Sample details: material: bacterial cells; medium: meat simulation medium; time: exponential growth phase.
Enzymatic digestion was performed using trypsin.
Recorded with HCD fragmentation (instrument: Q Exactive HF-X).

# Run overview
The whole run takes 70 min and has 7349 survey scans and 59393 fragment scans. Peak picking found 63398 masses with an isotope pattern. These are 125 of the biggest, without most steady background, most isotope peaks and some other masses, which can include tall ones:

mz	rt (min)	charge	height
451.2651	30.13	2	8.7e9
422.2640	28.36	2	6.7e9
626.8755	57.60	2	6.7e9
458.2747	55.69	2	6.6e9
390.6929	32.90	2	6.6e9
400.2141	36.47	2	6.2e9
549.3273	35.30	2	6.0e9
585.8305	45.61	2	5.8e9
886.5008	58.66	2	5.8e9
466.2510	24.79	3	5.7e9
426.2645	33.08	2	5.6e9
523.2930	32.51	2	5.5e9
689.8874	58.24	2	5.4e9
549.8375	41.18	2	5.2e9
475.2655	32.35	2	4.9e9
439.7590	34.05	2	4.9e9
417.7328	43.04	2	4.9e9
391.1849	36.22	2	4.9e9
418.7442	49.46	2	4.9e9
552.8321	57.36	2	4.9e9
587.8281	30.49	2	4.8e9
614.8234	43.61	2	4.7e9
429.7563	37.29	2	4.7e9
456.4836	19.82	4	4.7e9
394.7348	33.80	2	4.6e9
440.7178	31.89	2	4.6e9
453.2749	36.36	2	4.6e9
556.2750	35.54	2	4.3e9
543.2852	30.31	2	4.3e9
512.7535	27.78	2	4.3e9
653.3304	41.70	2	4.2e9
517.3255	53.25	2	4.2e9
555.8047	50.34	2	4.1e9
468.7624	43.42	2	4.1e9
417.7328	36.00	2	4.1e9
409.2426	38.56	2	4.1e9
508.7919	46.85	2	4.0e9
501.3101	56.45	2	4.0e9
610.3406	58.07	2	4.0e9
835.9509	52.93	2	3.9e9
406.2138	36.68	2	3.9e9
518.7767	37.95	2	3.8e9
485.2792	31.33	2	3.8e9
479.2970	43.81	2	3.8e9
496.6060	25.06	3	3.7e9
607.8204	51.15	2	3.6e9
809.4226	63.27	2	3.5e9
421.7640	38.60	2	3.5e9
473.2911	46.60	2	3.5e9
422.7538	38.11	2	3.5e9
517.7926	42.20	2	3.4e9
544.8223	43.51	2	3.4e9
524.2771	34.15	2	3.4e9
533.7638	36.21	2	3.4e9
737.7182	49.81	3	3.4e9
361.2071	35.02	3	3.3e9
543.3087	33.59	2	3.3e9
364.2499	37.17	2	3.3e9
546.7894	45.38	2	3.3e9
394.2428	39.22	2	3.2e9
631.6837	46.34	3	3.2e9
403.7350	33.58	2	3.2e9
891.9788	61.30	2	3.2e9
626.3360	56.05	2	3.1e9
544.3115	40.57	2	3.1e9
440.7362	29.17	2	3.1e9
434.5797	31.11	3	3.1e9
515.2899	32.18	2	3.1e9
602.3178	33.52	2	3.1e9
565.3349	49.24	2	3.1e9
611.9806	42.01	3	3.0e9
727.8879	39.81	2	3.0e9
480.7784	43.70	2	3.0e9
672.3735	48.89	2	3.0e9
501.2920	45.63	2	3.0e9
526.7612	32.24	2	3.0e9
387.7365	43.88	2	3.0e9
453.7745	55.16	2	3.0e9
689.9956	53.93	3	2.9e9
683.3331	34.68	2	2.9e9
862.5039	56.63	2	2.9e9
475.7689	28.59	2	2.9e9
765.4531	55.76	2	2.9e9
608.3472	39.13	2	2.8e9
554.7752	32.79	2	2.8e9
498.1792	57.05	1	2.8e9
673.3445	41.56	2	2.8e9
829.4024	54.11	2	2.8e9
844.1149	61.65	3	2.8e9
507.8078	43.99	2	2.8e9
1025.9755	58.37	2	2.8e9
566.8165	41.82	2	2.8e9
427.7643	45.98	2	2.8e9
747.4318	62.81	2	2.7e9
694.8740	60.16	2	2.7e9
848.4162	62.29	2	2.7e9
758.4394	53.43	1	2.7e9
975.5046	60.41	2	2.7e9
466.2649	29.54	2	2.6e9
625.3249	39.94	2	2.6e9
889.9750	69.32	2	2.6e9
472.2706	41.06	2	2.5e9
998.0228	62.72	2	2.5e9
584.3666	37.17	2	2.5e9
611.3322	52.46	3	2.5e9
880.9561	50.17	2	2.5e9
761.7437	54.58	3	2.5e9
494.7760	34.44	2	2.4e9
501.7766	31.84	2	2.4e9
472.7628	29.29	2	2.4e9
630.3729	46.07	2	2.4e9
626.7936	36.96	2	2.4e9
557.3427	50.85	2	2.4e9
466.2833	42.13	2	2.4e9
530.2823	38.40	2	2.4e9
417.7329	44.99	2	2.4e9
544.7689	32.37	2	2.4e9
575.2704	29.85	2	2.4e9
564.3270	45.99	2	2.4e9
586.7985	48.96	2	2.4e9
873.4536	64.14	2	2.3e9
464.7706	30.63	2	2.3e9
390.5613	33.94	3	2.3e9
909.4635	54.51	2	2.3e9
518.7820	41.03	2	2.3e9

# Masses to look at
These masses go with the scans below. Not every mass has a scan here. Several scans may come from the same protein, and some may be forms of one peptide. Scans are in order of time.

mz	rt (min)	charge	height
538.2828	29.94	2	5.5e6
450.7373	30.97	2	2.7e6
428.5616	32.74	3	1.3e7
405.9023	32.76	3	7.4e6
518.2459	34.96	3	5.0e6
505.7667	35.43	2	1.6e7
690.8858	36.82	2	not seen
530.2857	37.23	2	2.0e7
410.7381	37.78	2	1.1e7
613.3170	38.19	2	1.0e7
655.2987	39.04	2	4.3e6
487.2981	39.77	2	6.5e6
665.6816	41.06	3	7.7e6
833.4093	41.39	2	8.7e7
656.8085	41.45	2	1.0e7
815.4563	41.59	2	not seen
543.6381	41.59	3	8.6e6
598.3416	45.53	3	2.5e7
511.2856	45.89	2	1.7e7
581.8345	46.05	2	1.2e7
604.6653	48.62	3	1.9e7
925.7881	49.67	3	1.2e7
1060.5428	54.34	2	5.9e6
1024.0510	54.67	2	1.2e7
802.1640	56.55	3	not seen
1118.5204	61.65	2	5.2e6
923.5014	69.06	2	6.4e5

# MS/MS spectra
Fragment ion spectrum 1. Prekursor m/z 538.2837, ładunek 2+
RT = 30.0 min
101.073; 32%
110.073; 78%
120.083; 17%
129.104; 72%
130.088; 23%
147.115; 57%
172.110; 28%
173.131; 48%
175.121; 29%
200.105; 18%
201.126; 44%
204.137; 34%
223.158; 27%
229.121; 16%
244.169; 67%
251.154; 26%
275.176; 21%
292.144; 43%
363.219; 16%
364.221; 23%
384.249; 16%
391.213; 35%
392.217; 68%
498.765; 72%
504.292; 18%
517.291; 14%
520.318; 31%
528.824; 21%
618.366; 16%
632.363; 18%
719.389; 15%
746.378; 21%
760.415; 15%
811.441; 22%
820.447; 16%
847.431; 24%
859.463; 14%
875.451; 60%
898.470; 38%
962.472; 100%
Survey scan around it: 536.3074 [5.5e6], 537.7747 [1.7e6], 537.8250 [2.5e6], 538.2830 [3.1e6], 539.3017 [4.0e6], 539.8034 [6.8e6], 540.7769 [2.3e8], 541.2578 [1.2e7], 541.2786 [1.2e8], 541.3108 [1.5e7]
Best candidate: ISDQQM(+15.99)LPK
Confidence in the match: 0.98
From: Extracellular solute-binding protein (C122C_0553, A0A9Q3XTF9)
Identified fragments:
101.07 imm. Q
129.10 y1-H2O
130.09 y1-NH3
147.12 y1
173.13 a2
201.13 b2
244.17 y2
504.29 y4
760.42 y6
811.44 y7-CH4SO
898.47 y8-CH4SO
962.47 y8

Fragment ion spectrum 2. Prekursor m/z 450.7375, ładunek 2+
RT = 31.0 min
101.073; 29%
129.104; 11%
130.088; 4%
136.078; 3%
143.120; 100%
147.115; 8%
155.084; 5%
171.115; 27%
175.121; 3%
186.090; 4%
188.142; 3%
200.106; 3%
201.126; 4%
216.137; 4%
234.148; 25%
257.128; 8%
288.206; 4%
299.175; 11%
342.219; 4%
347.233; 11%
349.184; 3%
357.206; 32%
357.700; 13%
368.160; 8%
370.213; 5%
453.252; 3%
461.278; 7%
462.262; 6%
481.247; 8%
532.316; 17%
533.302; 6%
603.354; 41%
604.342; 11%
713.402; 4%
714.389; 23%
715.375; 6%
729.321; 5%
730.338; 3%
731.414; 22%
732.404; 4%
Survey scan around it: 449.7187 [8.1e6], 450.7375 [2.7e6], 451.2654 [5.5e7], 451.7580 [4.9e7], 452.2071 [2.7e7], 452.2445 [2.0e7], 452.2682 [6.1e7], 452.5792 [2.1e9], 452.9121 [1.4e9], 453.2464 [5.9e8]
Best candidate: unassigned

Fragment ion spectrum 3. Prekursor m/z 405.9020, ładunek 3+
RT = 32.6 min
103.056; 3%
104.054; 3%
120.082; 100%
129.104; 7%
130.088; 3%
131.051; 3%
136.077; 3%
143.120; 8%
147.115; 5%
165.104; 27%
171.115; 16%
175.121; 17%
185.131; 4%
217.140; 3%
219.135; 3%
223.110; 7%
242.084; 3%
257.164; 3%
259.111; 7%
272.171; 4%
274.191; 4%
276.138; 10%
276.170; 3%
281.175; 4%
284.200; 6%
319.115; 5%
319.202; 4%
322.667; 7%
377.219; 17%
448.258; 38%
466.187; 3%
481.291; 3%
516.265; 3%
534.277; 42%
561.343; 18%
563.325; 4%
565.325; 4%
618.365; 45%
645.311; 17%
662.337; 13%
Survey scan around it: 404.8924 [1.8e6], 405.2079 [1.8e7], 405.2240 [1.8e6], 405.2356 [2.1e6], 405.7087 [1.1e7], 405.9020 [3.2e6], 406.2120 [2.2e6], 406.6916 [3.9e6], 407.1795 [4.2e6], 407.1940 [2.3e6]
Best candidate: QATKEPLVAMK
Confidence in the match: 0.90
From: Extracellular solute-binding protein (C122C_0553, A0A9Q3XTF9)
Identified fragments:
104.05 imm. M
129.10 y1-H2O
130.09 y1-NH3
147.12 y1
281.18 y5++
448.26 y4
561.34 y5

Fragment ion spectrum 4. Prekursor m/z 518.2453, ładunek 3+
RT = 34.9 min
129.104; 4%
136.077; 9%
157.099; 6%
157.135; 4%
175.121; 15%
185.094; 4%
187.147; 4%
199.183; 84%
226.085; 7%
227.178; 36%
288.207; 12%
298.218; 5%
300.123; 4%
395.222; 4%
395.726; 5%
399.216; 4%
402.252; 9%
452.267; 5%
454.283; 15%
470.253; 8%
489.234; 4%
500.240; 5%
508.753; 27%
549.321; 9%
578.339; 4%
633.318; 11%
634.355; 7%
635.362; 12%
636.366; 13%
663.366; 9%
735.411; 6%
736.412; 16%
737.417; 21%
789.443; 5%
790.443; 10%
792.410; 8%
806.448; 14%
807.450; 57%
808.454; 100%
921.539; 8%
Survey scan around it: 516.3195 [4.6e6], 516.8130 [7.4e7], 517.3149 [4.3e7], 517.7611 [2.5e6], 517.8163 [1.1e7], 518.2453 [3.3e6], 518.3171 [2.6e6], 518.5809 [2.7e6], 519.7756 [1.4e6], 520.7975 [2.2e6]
Best candidate: SPDMTSTSLYAHSR
Confidence in the match: 0.90
From: Integral membrane protein (C122C_0936, A0A9Q3SY54)
Identified fragments:
136.08 imm. Y
157.10 a2
175.12 y1
185.09 b2
300.12 b3
399.22 y3
470.25 y4
489.23 y13+++
633.32 y5
Likely also present: IIATGTTSIR, charge 2, m/z 516.81; its peaks: b2 227.18, y2 288.21, b3 298.22, y6 634.36, y7 735.41, y8 806.45

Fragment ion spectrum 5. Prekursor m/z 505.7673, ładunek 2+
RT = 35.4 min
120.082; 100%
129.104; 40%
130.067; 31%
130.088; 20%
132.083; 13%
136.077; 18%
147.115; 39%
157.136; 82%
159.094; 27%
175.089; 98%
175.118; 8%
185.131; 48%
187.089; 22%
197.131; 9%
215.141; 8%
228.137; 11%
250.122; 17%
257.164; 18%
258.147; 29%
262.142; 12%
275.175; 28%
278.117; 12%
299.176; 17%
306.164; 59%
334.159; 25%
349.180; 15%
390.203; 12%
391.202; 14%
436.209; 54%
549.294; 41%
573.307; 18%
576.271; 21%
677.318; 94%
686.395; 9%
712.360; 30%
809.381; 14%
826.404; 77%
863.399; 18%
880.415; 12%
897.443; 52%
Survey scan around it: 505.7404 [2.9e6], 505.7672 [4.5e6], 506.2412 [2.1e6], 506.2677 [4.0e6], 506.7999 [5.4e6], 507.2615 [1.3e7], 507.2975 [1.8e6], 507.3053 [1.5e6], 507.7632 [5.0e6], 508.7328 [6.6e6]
Best candidate: LANYLSSDK
Confidence in the match: 0.99
From: Extracellular solute-binding protein (C122C_0553, A0A9Q3XTF9)
Identified fragments:
129.10 y1-H2O
130.09 y1-NH3
136.08 imm. Y
147.12 y1
157.14 a2
185.13 b2
250.12 int. NY-CO
262.14 y2
278.12 int. NY
299.18 b3
349.18 y3
391.20 int. NYL
436.21 y4
549.29 y5
712.36 y6
809.38 y7-NH3
826.40 y7
880.42 y8-NH3
897.44 y8

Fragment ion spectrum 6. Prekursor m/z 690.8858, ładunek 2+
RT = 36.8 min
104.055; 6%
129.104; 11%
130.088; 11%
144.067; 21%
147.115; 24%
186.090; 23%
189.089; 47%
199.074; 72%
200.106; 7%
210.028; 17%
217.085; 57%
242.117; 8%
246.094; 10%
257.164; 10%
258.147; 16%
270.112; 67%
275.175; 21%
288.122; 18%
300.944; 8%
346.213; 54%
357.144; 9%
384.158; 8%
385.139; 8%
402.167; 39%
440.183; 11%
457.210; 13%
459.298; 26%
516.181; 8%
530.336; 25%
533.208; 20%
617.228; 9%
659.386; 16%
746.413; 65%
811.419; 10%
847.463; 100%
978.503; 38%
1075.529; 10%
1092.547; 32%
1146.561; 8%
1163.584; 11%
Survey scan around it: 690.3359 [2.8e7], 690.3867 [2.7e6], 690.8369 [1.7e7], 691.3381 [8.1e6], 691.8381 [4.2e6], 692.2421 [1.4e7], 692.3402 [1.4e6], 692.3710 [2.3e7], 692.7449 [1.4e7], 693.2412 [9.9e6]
Best candidate: unidentified

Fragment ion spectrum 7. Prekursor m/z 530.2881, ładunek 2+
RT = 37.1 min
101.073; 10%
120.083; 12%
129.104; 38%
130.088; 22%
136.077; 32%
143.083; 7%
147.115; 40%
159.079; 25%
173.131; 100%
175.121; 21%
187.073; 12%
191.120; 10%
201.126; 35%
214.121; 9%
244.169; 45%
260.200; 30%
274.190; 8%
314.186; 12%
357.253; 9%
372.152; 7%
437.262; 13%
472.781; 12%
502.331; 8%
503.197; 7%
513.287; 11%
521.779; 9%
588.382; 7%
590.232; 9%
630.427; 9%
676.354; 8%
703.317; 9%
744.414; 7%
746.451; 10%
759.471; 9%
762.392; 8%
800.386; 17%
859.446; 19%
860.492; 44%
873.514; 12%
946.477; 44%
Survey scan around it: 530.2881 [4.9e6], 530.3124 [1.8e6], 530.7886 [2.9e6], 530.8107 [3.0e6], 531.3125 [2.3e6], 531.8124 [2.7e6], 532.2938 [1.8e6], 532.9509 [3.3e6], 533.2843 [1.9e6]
Against scan 1, this peptide measures about 15.99 Da lighter. Recurring here: that scan's b2, y1 and y2. Moved by the same mass: that scan's y6 to 744.41, y8 to 946.48.
Best candidate: ISDQQMLPK
Confidence in the match: 0.90
From: Extracellular solute-binding protein (C122C_0553, A0A9Q3XTF9)
Identified fragments:
101.07 imm. Q
129.10 y1-H2O
130.09 y1-NH3
147.12 y1
173.13 a2
201.13 b2
244.17 y2
357.25 y3
503.20 int. DQQM
703.32 b6
744.41 y6
859.45 y7
946.48 y8

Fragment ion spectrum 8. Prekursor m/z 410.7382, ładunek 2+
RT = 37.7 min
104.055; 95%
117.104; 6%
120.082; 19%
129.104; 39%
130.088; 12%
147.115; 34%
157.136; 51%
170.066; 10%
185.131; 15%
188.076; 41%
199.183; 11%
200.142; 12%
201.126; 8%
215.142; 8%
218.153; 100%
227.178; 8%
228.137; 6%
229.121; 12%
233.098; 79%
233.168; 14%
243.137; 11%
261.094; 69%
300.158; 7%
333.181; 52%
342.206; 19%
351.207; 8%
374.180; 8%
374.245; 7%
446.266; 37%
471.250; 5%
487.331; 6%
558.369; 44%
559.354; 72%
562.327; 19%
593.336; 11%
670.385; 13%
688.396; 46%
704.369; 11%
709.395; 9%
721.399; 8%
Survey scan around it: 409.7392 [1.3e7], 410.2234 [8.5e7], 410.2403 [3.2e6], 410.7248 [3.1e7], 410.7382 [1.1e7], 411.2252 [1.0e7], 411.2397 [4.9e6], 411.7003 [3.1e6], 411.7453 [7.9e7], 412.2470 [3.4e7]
Best candidate: VQELGFK
Confidence in the match: 0.90
From: Extracellular solute-binding protein (C122C_0553, A0A9Q3XTF9)
Identified fragments:
120.08 imm. F
129.10 y1-H2O
130.09 y1-NH3
147.12 y1
200.14 a2
228.14 b2
351.21 y3
593.34 y5
704.37 y6-NH3
721.40 y6

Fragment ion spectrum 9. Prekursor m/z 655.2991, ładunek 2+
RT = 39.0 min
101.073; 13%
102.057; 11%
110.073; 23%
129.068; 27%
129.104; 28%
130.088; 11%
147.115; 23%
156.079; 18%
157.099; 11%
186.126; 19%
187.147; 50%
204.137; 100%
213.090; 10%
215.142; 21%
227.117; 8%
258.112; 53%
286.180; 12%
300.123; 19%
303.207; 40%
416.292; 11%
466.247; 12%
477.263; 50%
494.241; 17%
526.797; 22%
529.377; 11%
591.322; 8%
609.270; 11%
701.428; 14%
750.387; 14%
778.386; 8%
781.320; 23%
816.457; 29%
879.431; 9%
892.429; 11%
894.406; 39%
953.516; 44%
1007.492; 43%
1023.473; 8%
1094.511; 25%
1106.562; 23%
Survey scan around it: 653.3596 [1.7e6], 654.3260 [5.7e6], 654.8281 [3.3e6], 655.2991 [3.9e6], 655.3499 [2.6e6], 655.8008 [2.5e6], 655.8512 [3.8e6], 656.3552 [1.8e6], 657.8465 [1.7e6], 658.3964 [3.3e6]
Best candidate: SPDMTSTSLYAH
Confidence in the match: 0.80
From: Integral membrane protein (C122C_0936, A0A9Q3SY54), if the peptide is right
Identified fragments:
110.07 imm. H
156.08 y1
157.10 a2
227.12 y2
300.12 b3
778.39 y7
879.43 y8

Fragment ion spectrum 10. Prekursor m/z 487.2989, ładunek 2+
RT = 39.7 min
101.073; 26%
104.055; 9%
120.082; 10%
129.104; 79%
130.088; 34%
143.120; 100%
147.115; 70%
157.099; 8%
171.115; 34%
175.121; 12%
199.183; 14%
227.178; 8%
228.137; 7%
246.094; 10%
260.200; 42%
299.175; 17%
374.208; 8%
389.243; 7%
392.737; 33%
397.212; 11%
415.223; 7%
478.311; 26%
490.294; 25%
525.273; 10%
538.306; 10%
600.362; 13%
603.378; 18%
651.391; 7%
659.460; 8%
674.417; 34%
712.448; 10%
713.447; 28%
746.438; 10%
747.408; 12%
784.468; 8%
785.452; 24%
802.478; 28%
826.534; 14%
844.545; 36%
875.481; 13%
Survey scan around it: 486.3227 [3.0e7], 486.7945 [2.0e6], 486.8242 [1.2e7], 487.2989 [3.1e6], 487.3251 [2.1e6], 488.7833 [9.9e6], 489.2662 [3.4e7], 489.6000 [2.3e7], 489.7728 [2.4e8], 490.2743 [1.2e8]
Best candidate: AVQALTEIK via the M+1 peak
Confidence in the match: 0.99
From: Extracellular solute-binding protein (C122C_0553, A0A9Q3XTF9)
Identified fragments:
101.07 imm. Q
129.10 y1-H2O
130.09 y1-NH3
143.12 a2
147.12 y1
171.12 b2
228.14 int. VQ
260.20 y2
299.18 b3
389.24 y3
392.74 y7-H2O++
415.22 int. ALTE
490.29 y4
603.38 y5
674.42 y6
784.47 y7-H2O
785.45 y7-NH3
802.48 y7

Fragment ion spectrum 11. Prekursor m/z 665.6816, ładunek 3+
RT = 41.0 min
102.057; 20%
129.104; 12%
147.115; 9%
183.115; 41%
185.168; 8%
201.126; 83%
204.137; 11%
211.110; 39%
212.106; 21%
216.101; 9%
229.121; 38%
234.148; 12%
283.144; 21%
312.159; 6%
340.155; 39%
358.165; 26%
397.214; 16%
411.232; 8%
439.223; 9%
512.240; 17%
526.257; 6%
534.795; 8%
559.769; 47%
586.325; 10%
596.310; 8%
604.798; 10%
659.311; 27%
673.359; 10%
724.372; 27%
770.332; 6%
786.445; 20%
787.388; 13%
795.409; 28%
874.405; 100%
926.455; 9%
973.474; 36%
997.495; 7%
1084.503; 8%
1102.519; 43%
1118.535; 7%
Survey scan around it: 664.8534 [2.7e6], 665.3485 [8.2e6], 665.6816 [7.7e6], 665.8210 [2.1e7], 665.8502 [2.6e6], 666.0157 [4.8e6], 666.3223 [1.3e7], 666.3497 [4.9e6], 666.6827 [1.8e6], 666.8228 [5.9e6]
Best candidate: SLKDTQIPNAMAGATYQGK via the M+1 peak
Confidence in the match: 0.99
From: Extracellular solute-binding protein (C122C_0553, A0A9Q3XTF9)
Identified fragments:
129.10 y1-H2O
147.12 y1
183.12 b2-H2O
201.13 b2
204.14 y2
283.14 int. PNA
534.80 b10++
596.31 y5
604.80 y12++
673.36 b6
724.37 y7
786.45 b7
795.41 y8
926.46 y9
997.50 y10

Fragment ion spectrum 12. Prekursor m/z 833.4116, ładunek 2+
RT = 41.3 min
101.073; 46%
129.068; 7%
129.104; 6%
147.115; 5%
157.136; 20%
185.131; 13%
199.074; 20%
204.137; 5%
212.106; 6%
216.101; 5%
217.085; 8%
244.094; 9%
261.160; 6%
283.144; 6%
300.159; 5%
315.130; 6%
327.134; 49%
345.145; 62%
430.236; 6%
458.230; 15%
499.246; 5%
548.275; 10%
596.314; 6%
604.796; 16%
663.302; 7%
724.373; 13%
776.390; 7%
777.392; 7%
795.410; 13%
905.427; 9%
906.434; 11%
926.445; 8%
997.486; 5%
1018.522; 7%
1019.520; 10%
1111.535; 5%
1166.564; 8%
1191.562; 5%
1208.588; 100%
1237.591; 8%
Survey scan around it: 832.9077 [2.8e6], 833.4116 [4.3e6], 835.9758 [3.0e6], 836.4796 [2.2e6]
Best candidate: DTQIPNAMAGATYQGK
Confidence in the match: 0.99
From: Extracellular solute-binding protein (C122C_0553, A0A9Q3XTF9)
Identified fragments:
101.07 imm. Q
129.07 int. AG
129.10 y1-H2O
147.12 y1
199.07 b2-H2O
204.14 y2
212.11 int. PN
217.09 b2
283.14 int. PNA
327.13 b3-H2O
345.15 b3
430.24 a4
458.23 b4
499.25 y10++
596.31 y5
604.80 y12++
724.37 y7
777.39 y8-H2O
795.41 y8
926.45 y9
997.49 y10
1111.54 y11
1191.56 y12-NH3
1208.59 y12
Likely also present: AIDQAM(+15.99)IELDGTENK, charge 2, m/z 832.41; its peaks: b2 185.13, y2 261.16, b3 300.16, y5 548.28, y6 663.30, y7 776.39, y8 905.43, y9 1018.52

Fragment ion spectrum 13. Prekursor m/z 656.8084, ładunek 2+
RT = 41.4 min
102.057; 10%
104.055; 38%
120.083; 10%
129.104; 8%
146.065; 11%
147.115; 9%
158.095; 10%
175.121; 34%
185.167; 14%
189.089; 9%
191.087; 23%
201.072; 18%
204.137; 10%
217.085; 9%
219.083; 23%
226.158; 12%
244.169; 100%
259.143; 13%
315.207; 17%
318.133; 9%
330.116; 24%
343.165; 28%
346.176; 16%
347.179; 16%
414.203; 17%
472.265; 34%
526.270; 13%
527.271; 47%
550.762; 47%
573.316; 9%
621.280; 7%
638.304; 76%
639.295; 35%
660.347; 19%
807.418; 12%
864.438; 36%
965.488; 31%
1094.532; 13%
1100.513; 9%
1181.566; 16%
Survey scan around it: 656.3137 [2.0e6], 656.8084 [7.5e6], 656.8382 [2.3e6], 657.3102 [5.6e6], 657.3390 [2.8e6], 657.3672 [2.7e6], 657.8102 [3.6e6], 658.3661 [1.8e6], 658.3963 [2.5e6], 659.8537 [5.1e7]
Best candidate: MSETGFSTPMPK
Confidence in the match: 0.99
From: Extracellular solute-binding protein (C122C_0553, A0A9Q3XTF9)
Identified fragments:
102.06 imm. E
104.06 imm. M
120.08 imm. F
129.10 y1-H2O
147.12 y1
189.09 int. ST
191.09 a2
201.07 b2-H2O
217.09 int. SE
219.08 b2
226.16 y2-H2O
244.17 y2
318.13 int. SET
330.12 b3-H2O
472.27 y4
573.32 y5
660.35 y6
807.42 y7
864.44 y8
965.49 y9
1094.53 y10
1181.57 y11

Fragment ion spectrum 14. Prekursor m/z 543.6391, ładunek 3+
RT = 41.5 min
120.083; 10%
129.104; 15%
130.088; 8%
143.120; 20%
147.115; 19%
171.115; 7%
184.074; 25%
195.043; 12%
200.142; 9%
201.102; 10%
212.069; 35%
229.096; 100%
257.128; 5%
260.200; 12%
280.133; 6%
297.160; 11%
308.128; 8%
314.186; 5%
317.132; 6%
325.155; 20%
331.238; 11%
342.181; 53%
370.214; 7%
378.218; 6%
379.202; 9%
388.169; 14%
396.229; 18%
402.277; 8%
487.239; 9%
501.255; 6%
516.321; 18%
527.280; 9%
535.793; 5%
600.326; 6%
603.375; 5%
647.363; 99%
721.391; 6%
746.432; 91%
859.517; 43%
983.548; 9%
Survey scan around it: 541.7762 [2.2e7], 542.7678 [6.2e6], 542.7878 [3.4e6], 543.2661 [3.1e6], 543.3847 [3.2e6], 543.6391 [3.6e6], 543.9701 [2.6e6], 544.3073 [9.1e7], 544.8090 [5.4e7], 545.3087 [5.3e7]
Best candidate: AVQALTEIKNDDLAK
Confidence in the match: 0.90
From: Extracellular solute-binding protein (C122C_0553, A0A9Q3XTF9)
Identified fragments:
129.10 y1-H2O
130.09 y1-NH3
143.12 a2
147.12 y1
171.12 b2
331.24 y3
370.21 b4
721.39 y13-NH3++

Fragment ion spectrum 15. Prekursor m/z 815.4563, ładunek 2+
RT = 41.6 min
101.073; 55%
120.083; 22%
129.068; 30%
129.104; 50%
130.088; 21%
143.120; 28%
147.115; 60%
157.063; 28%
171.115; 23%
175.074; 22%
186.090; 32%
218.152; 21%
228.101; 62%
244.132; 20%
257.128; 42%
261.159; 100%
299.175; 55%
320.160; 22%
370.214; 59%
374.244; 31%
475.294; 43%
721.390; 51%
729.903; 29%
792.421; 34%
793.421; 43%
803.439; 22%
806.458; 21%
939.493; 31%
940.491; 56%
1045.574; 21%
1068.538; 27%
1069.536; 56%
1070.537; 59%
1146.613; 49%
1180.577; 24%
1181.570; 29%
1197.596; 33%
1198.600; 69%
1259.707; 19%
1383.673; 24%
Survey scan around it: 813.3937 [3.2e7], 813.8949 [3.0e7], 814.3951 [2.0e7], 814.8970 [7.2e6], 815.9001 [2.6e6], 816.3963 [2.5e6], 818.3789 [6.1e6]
Best candidate: AVQALTEIKNDDLAK via the M+1 peak
Confidence in the match: 0.99
From: Extracellular solute-binding protein (C122C_0553, A0A9Q3XTF9)
Identified fragments:
101.07 imm. Q
129.10 y1-H2O
130.09 y1-NH3
143.12 a2
147.12 y1
171.12 b2
218.15 y2
299.18 b3
370.21 b4
721.39 y13-NH3++
729.90 y13++
803.44 y7
1045.57 y9
1146.61 y10
1259.71 y11

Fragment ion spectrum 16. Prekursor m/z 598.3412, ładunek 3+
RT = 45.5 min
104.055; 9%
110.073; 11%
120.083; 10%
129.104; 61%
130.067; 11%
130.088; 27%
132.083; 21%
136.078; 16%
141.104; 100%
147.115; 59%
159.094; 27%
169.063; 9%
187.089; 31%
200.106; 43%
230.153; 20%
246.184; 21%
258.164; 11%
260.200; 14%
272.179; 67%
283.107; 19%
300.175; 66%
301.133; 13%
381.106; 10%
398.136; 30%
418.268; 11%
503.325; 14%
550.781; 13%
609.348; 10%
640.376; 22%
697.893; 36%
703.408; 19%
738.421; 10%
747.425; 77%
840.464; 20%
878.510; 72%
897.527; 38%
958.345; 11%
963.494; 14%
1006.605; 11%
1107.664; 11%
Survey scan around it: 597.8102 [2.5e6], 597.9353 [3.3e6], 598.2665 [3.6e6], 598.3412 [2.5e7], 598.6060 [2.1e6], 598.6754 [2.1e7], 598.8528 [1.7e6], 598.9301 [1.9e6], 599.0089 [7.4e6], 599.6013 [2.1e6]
Best candidate: LWVDTATKPTYVTAVK
Confidence in the match: 0.99
From: Extracellular solute-binding protein (C122C_0553, A0A9Q3XTF9)
Identified fragments:
129.10 y1-H2O
130.09 y1-NH3
136.08 imm. Y
147.12 y1
159.09 imm. W
230.15 int. TK
246.18 y2
272.18 a2
300.18 b2
418.27 y4
640.38 y12++
697.89 y13++
738.42 y14-H2O++
747.43 y14++
840.46 y15++
878.51 y8
1006.61 y9
1107.66 y10

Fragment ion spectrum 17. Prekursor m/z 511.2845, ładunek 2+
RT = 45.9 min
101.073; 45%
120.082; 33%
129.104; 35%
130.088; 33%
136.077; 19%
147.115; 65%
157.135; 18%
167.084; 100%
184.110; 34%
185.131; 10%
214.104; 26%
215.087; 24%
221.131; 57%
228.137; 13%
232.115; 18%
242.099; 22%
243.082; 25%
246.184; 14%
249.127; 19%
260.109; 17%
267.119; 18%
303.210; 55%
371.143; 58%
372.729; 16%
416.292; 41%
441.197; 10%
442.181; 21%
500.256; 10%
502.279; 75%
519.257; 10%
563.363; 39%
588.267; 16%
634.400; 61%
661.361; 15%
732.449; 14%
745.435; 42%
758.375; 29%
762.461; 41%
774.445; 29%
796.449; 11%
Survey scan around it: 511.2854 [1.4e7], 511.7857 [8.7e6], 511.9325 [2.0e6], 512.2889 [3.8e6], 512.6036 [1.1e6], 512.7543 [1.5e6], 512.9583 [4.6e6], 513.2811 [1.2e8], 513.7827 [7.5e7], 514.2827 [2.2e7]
Best candidate: QMQAFLGVK
Confidence in the match: 0.99
From: Extracellular solute-binding protein (C122C_0553, A0A9Q3XTF9)
Identified fragments:
101.07 a1
120.08 imm. F
129.10 y1-H2O
130.09 y1-NH3
147.12 y1
232.12 a2
242.10 b2-H2O
243.08 b2-NH3
246.18 y2
260.11 b2
303.21 y3
371.14 b3-NH3
416.29 y4
441.20 b4-H2O
442.18 b4-NH3
502.28 precursor-H2O++
563.36 y5
588.27 b5-H2O
634.40 y6
745.44 y7-NH3
758.38 b7-H2O
762.46 y7

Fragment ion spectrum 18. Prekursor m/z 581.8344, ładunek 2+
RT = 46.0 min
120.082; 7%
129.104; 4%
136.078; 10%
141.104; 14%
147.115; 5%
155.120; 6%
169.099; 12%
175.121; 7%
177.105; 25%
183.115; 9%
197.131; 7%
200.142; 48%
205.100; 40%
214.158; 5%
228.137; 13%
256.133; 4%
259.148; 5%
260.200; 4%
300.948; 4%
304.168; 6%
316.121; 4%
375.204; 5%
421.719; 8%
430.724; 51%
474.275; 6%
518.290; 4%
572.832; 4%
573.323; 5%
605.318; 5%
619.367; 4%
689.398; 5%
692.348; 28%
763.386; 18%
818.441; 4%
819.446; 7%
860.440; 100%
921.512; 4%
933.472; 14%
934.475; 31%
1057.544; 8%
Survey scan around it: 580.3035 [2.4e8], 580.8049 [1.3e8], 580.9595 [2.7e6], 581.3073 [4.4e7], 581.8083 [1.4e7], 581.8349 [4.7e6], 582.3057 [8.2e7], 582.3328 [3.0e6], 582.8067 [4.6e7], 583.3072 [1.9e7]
Best candidate: QIGQVFLTEK
Confidence in the match: 0.60
From: DUF7671 domain-containing protein (C122C_0326, A0A9Q3SW43), if the peptide is right
Identified fragments:
120.08 imm. F
129.10 y1-H2O
147.12 y1
214.16 a2
572.83 precursor-H2O++
573.32 precursor-NH3++
921.51 y8

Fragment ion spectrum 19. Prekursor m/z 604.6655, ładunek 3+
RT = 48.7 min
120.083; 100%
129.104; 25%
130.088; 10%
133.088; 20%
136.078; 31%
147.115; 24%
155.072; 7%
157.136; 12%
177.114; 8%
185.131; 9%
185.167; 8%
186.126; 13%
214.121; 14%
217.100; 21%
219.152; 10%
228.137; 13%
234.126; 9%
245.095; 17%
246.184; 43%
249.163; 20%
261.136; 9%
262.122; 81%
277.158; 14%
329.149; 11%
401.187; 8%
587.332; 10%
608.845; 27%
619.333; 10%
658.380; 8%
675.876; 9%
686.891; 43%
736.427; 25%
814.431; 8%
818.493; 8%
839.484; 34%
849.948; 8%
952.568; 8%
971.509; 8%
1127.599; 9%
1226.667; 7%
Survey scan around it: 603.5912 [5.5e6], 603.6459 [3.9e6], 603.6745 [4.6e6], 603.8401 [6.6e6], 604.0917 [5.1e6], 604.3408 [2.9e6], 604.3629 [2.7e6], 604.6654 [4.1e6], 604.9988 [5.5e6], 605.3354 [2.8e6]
Best candidate: LANYLSSDKVQELGFK
Confidence in the match: 0.90
From: Extracellular solute-binding protein (C122C_0553, A0A9Q3XTF9)
Identified fragments:
120.08 imm. F
129.10 y1-H2O
130.09 y1-NH3
136.08 imm. Y
147.12 y1
157.14 a2
185.13 b2
277.16 y2-NH3
619.33 y11++
675.88 y12++
814.43 y14++
849.95 y15++

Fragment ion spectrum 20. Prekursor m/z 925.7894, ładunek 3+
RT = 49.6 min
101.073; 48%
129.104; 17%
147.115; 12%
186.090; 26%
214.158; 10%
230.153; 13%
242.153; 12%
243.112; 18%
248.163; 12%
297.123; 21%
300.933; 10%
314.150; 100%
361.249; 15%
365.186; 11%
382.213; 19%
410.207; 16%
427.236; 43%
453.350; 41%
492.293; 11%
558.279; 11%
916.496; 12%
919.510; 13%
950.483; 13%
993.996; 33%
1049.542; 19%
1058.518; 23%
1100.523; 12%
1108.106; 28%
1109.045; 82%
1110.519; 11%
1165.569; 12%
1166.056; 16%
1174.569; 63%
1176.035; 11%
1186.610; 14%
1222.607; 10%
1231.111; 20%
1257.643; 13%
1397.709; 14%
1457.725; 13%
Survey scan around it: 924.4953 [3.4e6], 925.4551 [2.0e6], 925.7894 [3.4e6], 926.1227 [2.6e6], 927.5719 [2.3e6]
Best candidate: ANQLMTESNQSLAEAHNVQSEMLTK via the M+1 peak
Confidence in the match: 0.99
From: PTS lactose/cellobiose transporter subunit IIA (KII88_00240, A0AB35FWP5)
Identified fragments:
101.07 imm. Q
129.10 y1-H2O
147.12 y1
186.09 b2
214.16 int. QL-CO
230.15 y2-H2O
242.15 int. QL
243.11 int. NQ
248.16 y2
297.12 b3-NH3
314.15 b3
361.25 y3
410.21 b4-NH3
427.24 b4
492.29 y4
558.28 b5
950.48 y17++
994.00 y18++
1049.54 y9
1058.52 y19++
1100.52 y20-NH3++
1109.05 y20++
1166.06 y21-NH3++
1174.57 y21++
1186.61 y10
1231.11 y22++
1257.64 y11
1457.73 y13

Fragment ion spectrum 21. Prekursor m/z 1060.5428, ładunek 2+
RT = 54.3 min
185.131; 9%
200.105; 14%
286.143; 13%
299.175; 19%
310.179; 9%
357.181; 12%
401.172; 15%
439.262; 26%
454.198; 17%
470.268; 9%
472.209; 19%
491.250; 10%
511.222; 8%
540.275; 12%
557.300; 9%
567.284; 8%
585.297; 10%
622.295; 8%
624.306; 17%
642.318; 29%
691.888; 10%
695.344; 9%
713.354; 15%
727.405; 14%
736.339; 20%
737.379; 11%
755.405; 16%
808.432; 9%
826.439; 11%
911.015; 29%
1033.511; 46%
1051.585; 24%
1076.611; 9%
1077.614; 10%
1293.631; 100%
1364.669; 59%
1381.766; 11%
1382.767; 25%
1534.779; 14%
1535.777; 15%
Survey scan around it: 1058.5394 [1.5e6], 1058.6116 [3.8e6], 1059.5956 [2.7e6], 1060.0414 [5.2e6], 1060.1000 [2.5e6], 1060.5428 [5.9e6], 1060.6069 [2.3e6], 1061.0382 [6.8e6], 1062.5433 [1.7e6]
Best candidate: ALGDDLGIAPYPTVNMGTGEK via the M+1 peak
Confidence in the match: 0.99
From: Extracellular solute-binding protein (C122C_0553, A0A9Q3XTF9)
Identified fragments:
185.13 b2
286.14 int. LGD
357.18 b4
401.17 int. LGDD
454.20 b5-H2O
472.21 b5
491.25 y5
557.30 a6
567.28 b6-H2O
585.30 b6
622.30 y6
624.31 b7-H2O
642.32 b7
727.41 a8
736.34 y7
755.41 b8
808.43 b9-H2O
826.44 b9
1033.51 y10
1293.63 y12
1364.67 y13
1534.78 y15
1535.78 y15 isotope

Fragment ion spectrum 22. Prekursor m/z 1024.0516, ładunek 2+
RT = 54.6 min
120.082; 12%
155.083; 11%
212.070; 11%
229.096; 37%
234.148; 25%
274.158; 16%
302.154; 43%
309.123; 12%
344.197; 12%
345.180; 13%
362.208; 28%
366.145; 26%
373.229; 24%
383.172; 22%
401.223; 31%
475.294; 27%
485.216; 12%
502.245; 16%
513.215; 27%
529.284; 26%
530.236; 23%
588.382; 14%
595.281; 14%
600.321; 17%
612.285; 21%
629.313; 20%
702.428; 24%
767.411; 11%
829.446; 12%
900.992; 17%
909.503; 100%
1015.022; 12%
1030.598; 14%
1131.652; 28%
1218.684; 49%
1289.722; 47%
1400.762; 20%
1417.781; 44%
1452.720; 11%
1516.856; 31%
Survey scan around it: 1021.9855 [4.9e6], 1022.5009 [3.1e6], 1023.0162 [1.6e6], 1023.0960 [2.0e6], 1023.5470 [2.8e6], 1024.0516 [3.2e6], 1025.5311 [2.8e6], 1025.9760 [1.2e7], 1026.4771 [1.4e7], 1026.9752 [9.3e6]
Best candidate: NNPGFVQASTNTLNLLQSK via the M+1 peak
Confidence in the match: 0.99
From: Extracellular solute-binding protein (C122C_0553, A0A9Q3XTF9)
Identified fragments:
120.08 imm. F
155.08 int. PG
212.07 b2-NH3
229.10 b2
234.15 y2
302.15 int. PGF
309.12 b3-NH3
344.20 y3-H2O
345.18 y3-NH3
362.21 y3
366.15 b4-NH3
383.17 b4
401.22 int. PGFV
475.29 y4
513.22 b5-NH3
529.28 int. PGFVQ
588.38 y5
600.32 int. PGFVQA
612.29 b6-NH3
629.31 b6
702.43 y6
900.99 y17-NH3++
909.50 y17++
1030.60 y9
1131.65 y10
1218.68 y11
1289.72 y12
1400.76 y13-NH3
1417.78 y13
1516.86 y14

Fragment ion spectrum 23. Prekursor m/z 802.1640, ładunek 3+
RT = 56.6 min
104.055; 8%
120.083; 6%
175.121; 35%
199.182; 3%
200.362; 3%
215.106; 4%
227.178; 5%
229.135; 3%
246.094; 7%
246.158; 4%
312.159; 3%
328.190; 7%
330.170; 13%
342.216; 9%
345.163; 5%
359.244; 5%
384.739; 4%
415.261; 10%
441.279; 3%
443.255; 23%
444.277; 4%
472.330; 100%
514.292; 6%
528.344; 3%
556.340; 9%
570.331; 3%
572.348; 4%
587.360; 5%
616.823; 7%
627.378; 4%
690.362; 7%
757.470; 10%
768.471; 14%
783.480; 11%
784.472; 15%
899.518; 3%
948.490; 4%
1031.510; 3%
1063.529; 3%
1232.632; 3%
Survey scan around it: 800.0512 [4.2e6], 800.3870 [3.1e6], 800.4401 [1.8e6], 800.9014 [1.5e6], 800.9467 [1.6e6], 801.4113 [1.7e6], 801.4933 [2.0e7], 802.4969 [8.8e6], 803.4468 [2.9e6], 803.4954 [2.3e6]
Best candidate: no confident match

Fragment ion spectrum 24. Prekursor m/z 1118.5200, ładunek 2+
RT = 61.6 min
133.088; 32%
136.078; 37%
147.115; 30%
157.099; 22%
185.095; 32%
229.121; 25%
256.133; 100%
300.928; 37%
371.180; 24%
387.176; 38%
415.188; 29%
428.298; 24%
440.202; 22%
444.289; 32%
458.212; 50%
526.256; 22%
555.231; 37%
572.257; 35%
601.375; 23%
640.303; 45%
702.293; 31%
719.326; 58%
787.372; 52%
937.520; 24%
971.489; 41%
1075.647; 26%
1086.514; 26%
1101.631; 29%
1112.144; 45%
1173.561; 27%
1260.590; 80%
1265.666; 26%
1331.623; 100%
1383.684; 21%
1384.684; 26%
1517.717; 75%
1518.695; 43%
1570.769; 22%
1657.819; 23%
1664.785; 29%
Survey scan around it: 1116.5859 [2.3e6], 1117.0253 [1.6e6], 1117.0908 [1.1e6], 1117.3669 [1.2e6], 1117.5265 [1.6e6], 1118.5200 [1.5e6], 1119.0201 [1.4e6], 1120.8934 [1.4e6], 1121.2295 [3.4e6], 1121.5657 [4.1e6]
Best candidate: SPAMANFWASSDALFNDTYK
Confidence in the match: 0.99
From: Extracellular solute-binding protein (C122C_0553, A0A9Q3XTF9)
Identified fragments:
136.08 imm. Y
147.12 y1
157.10 a2
185.10 b2
256.13 b3
371.18 int. PAMA
387.18 b4
440.20 b5-H2O
458.21 b5
526.26 y4
555.23 b6-NH3
572.26 b6
640.30 y5
702.29 b7-NH3
719.33 b7
787.37 y6
971.49 y8
1086.51 y9
1173.56 y10
1260.59 y11
1331.62 y12
1517.72 y13
1664.79 y14

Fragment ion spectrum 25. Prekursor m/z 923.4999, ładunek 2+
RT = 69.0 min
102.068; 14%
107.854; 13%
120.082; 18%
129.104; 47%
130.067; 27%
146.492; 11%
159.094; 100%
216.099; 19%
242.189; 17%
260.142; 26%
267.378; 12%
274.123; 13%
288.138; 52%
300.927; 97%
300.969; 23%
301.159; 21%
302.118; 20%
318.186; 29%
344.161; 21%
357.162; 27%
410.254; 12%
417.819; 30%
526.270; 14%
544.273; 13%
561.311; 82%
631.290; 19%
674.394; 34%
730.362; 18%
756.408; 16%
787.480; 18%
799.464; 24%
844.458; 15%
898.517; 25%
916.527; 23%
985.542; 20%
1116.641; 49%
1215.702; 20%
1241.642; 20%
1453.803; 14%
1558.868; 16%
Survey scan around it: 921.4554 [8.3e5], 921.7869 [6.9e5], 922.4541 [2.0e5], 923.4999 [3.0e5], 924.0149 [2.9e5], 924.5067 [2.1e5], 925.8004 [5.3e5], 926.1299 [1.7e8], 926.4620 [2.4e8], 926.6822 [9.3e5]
Best candidate: WTSQQVSLELLKDWL
Confidence in the match: 0.99
From: DUF7671 domain-containing protein (C122C_0326, A0A9Q3SW43)
Identified fragments:
159.09 imm. W
216.10 int. SQ
242.19 int. LK
260.14 a2
274.12 int. DW-CO
288.14 b2
302.12 int. DW
318.19 y2
344.16 int. SQQ
357.16 b3-H2O
561.31 y4
631.29 b5
674.39 y5
730.36 b6
756.41 b13-NH3++
787.48 y6
898.52 y7-H2O
916.53 y7
1116.64 y9
1215.70 y10
1453.80 y12-H2O
1558.87 y13

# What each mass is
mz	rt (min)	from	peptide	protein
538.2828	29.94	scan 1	ISDQQM(+15.99)LPK	Extracellular solute-binding protein (A0A9Q3XTF9)
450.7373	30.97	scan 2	unknown	-
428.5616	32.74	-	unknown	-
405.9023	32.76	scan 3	QATKEPLVAMK	Extracellular solute-binding protein (A0A9Q3XTF9)
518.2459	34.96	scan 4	SPDMTSTSLYAHSR	Integral membrane protein (A0A9Q3SY54)
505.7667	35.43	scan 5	LANYLSSDK	Extracellular solute-binding protein (A0A9Q3XTF9)
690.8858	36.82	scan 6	unknown	-
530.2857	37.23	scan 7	ISDQQMLPK	Extracellular solute-binding protein (A0A9Q3XTF9)
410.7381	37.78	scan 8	VQELGFK	Extracellular solute-binding protein (A0A9Q3XTF9)
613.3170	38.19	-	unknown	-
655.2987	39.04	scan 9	SPDMTSTSLYAH (uncertain)	Integral membrane protein (A0A9Q3SY54), if the peptide is right
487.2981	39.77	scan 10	AVQALTEIK via the M+1 peak	Extracellular solute-binding protein (A0A9Q3XTF9)
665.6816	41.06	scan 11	SLKDTQIPNAMAGATYQGK via the M+1 peak	Extracellular solute-binding protein (A0A9Q3XTF9)
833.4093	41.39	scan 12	DTQIPNAMAGATYQGK	Extracellular solute-binding protein (A0A9Q3XTF9)
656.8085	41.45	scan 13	MSETGFSTPMPK	Extracellular solute-binding protein (A0A9Q3XTF9)
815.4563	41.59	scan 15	AVQALTEIKNDDLAK via the M+1 peak	Extracellular solute-binding protein (A0A9Q3XTF9)
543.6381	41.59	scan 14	AVQALTEIKNDDLAK	Extracellular solute-binding protein (A0A9Q3XTF9)
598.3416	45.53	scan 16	LWVDTATKPTYVTAVK	Extracellular solute-binding protein (A0A9Q3XTF9)
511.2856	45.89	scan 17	QMQAFLGVK	Extracellular solute-binding protein (A0A9Q3XTF9)
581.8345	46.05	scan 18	QIGQVFLTEK (uncertain)	DUF7671 domain-containing protein (A0A9Q3SW43), if the peptide is right
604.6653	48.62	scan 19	LANYLSSDKVQELGFK	Extracellular solute-binding protein (A0A9Q3XTF9)
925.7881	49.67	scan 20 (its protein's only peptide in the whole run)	ANQLMTESNQSLAEAHNVQSEMLTK via the M+1 peak	PTS lactose/cellobiose transporter subunit IIA (A0AB35FWP5) (rests on one peptide)
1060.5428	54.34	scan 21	ALGDDLGIAPYPTVNMGTGEK via the M+1 peak	Extracellular solute-binding protein (A0A9Q3XTF9)
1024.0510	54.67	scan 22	NNPGFVQASTNTLNLLQSK via the M+1 peak	Extracellular solute-binding protein (A0A9Q3XTF9)
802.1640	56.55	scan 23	unknown	-
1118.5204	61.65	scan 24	SPAMANFWASSDALFNDTYK	Extracellular solute-binding protein (A0A9Q3XTF9)
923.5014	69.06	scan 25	WTSQQVSLELLKDWL	DUF7671 domain-containing protein (A0A9Q3SW43)

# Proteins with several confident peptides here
- Scans 1, 3, 5, 7, 8, 10, 11, 12, 13, 14, 15, 16, 17, 19, 21, 22 and 24: 15 peptides of Extracellular solute-binding protein (C122C_0553, A0A9Q3XTF9). These scans cover residues 44-59, 120-138, 229-247, 265-294, 300-326, 336-350, 355-386 and 389-397 of its 410 residues.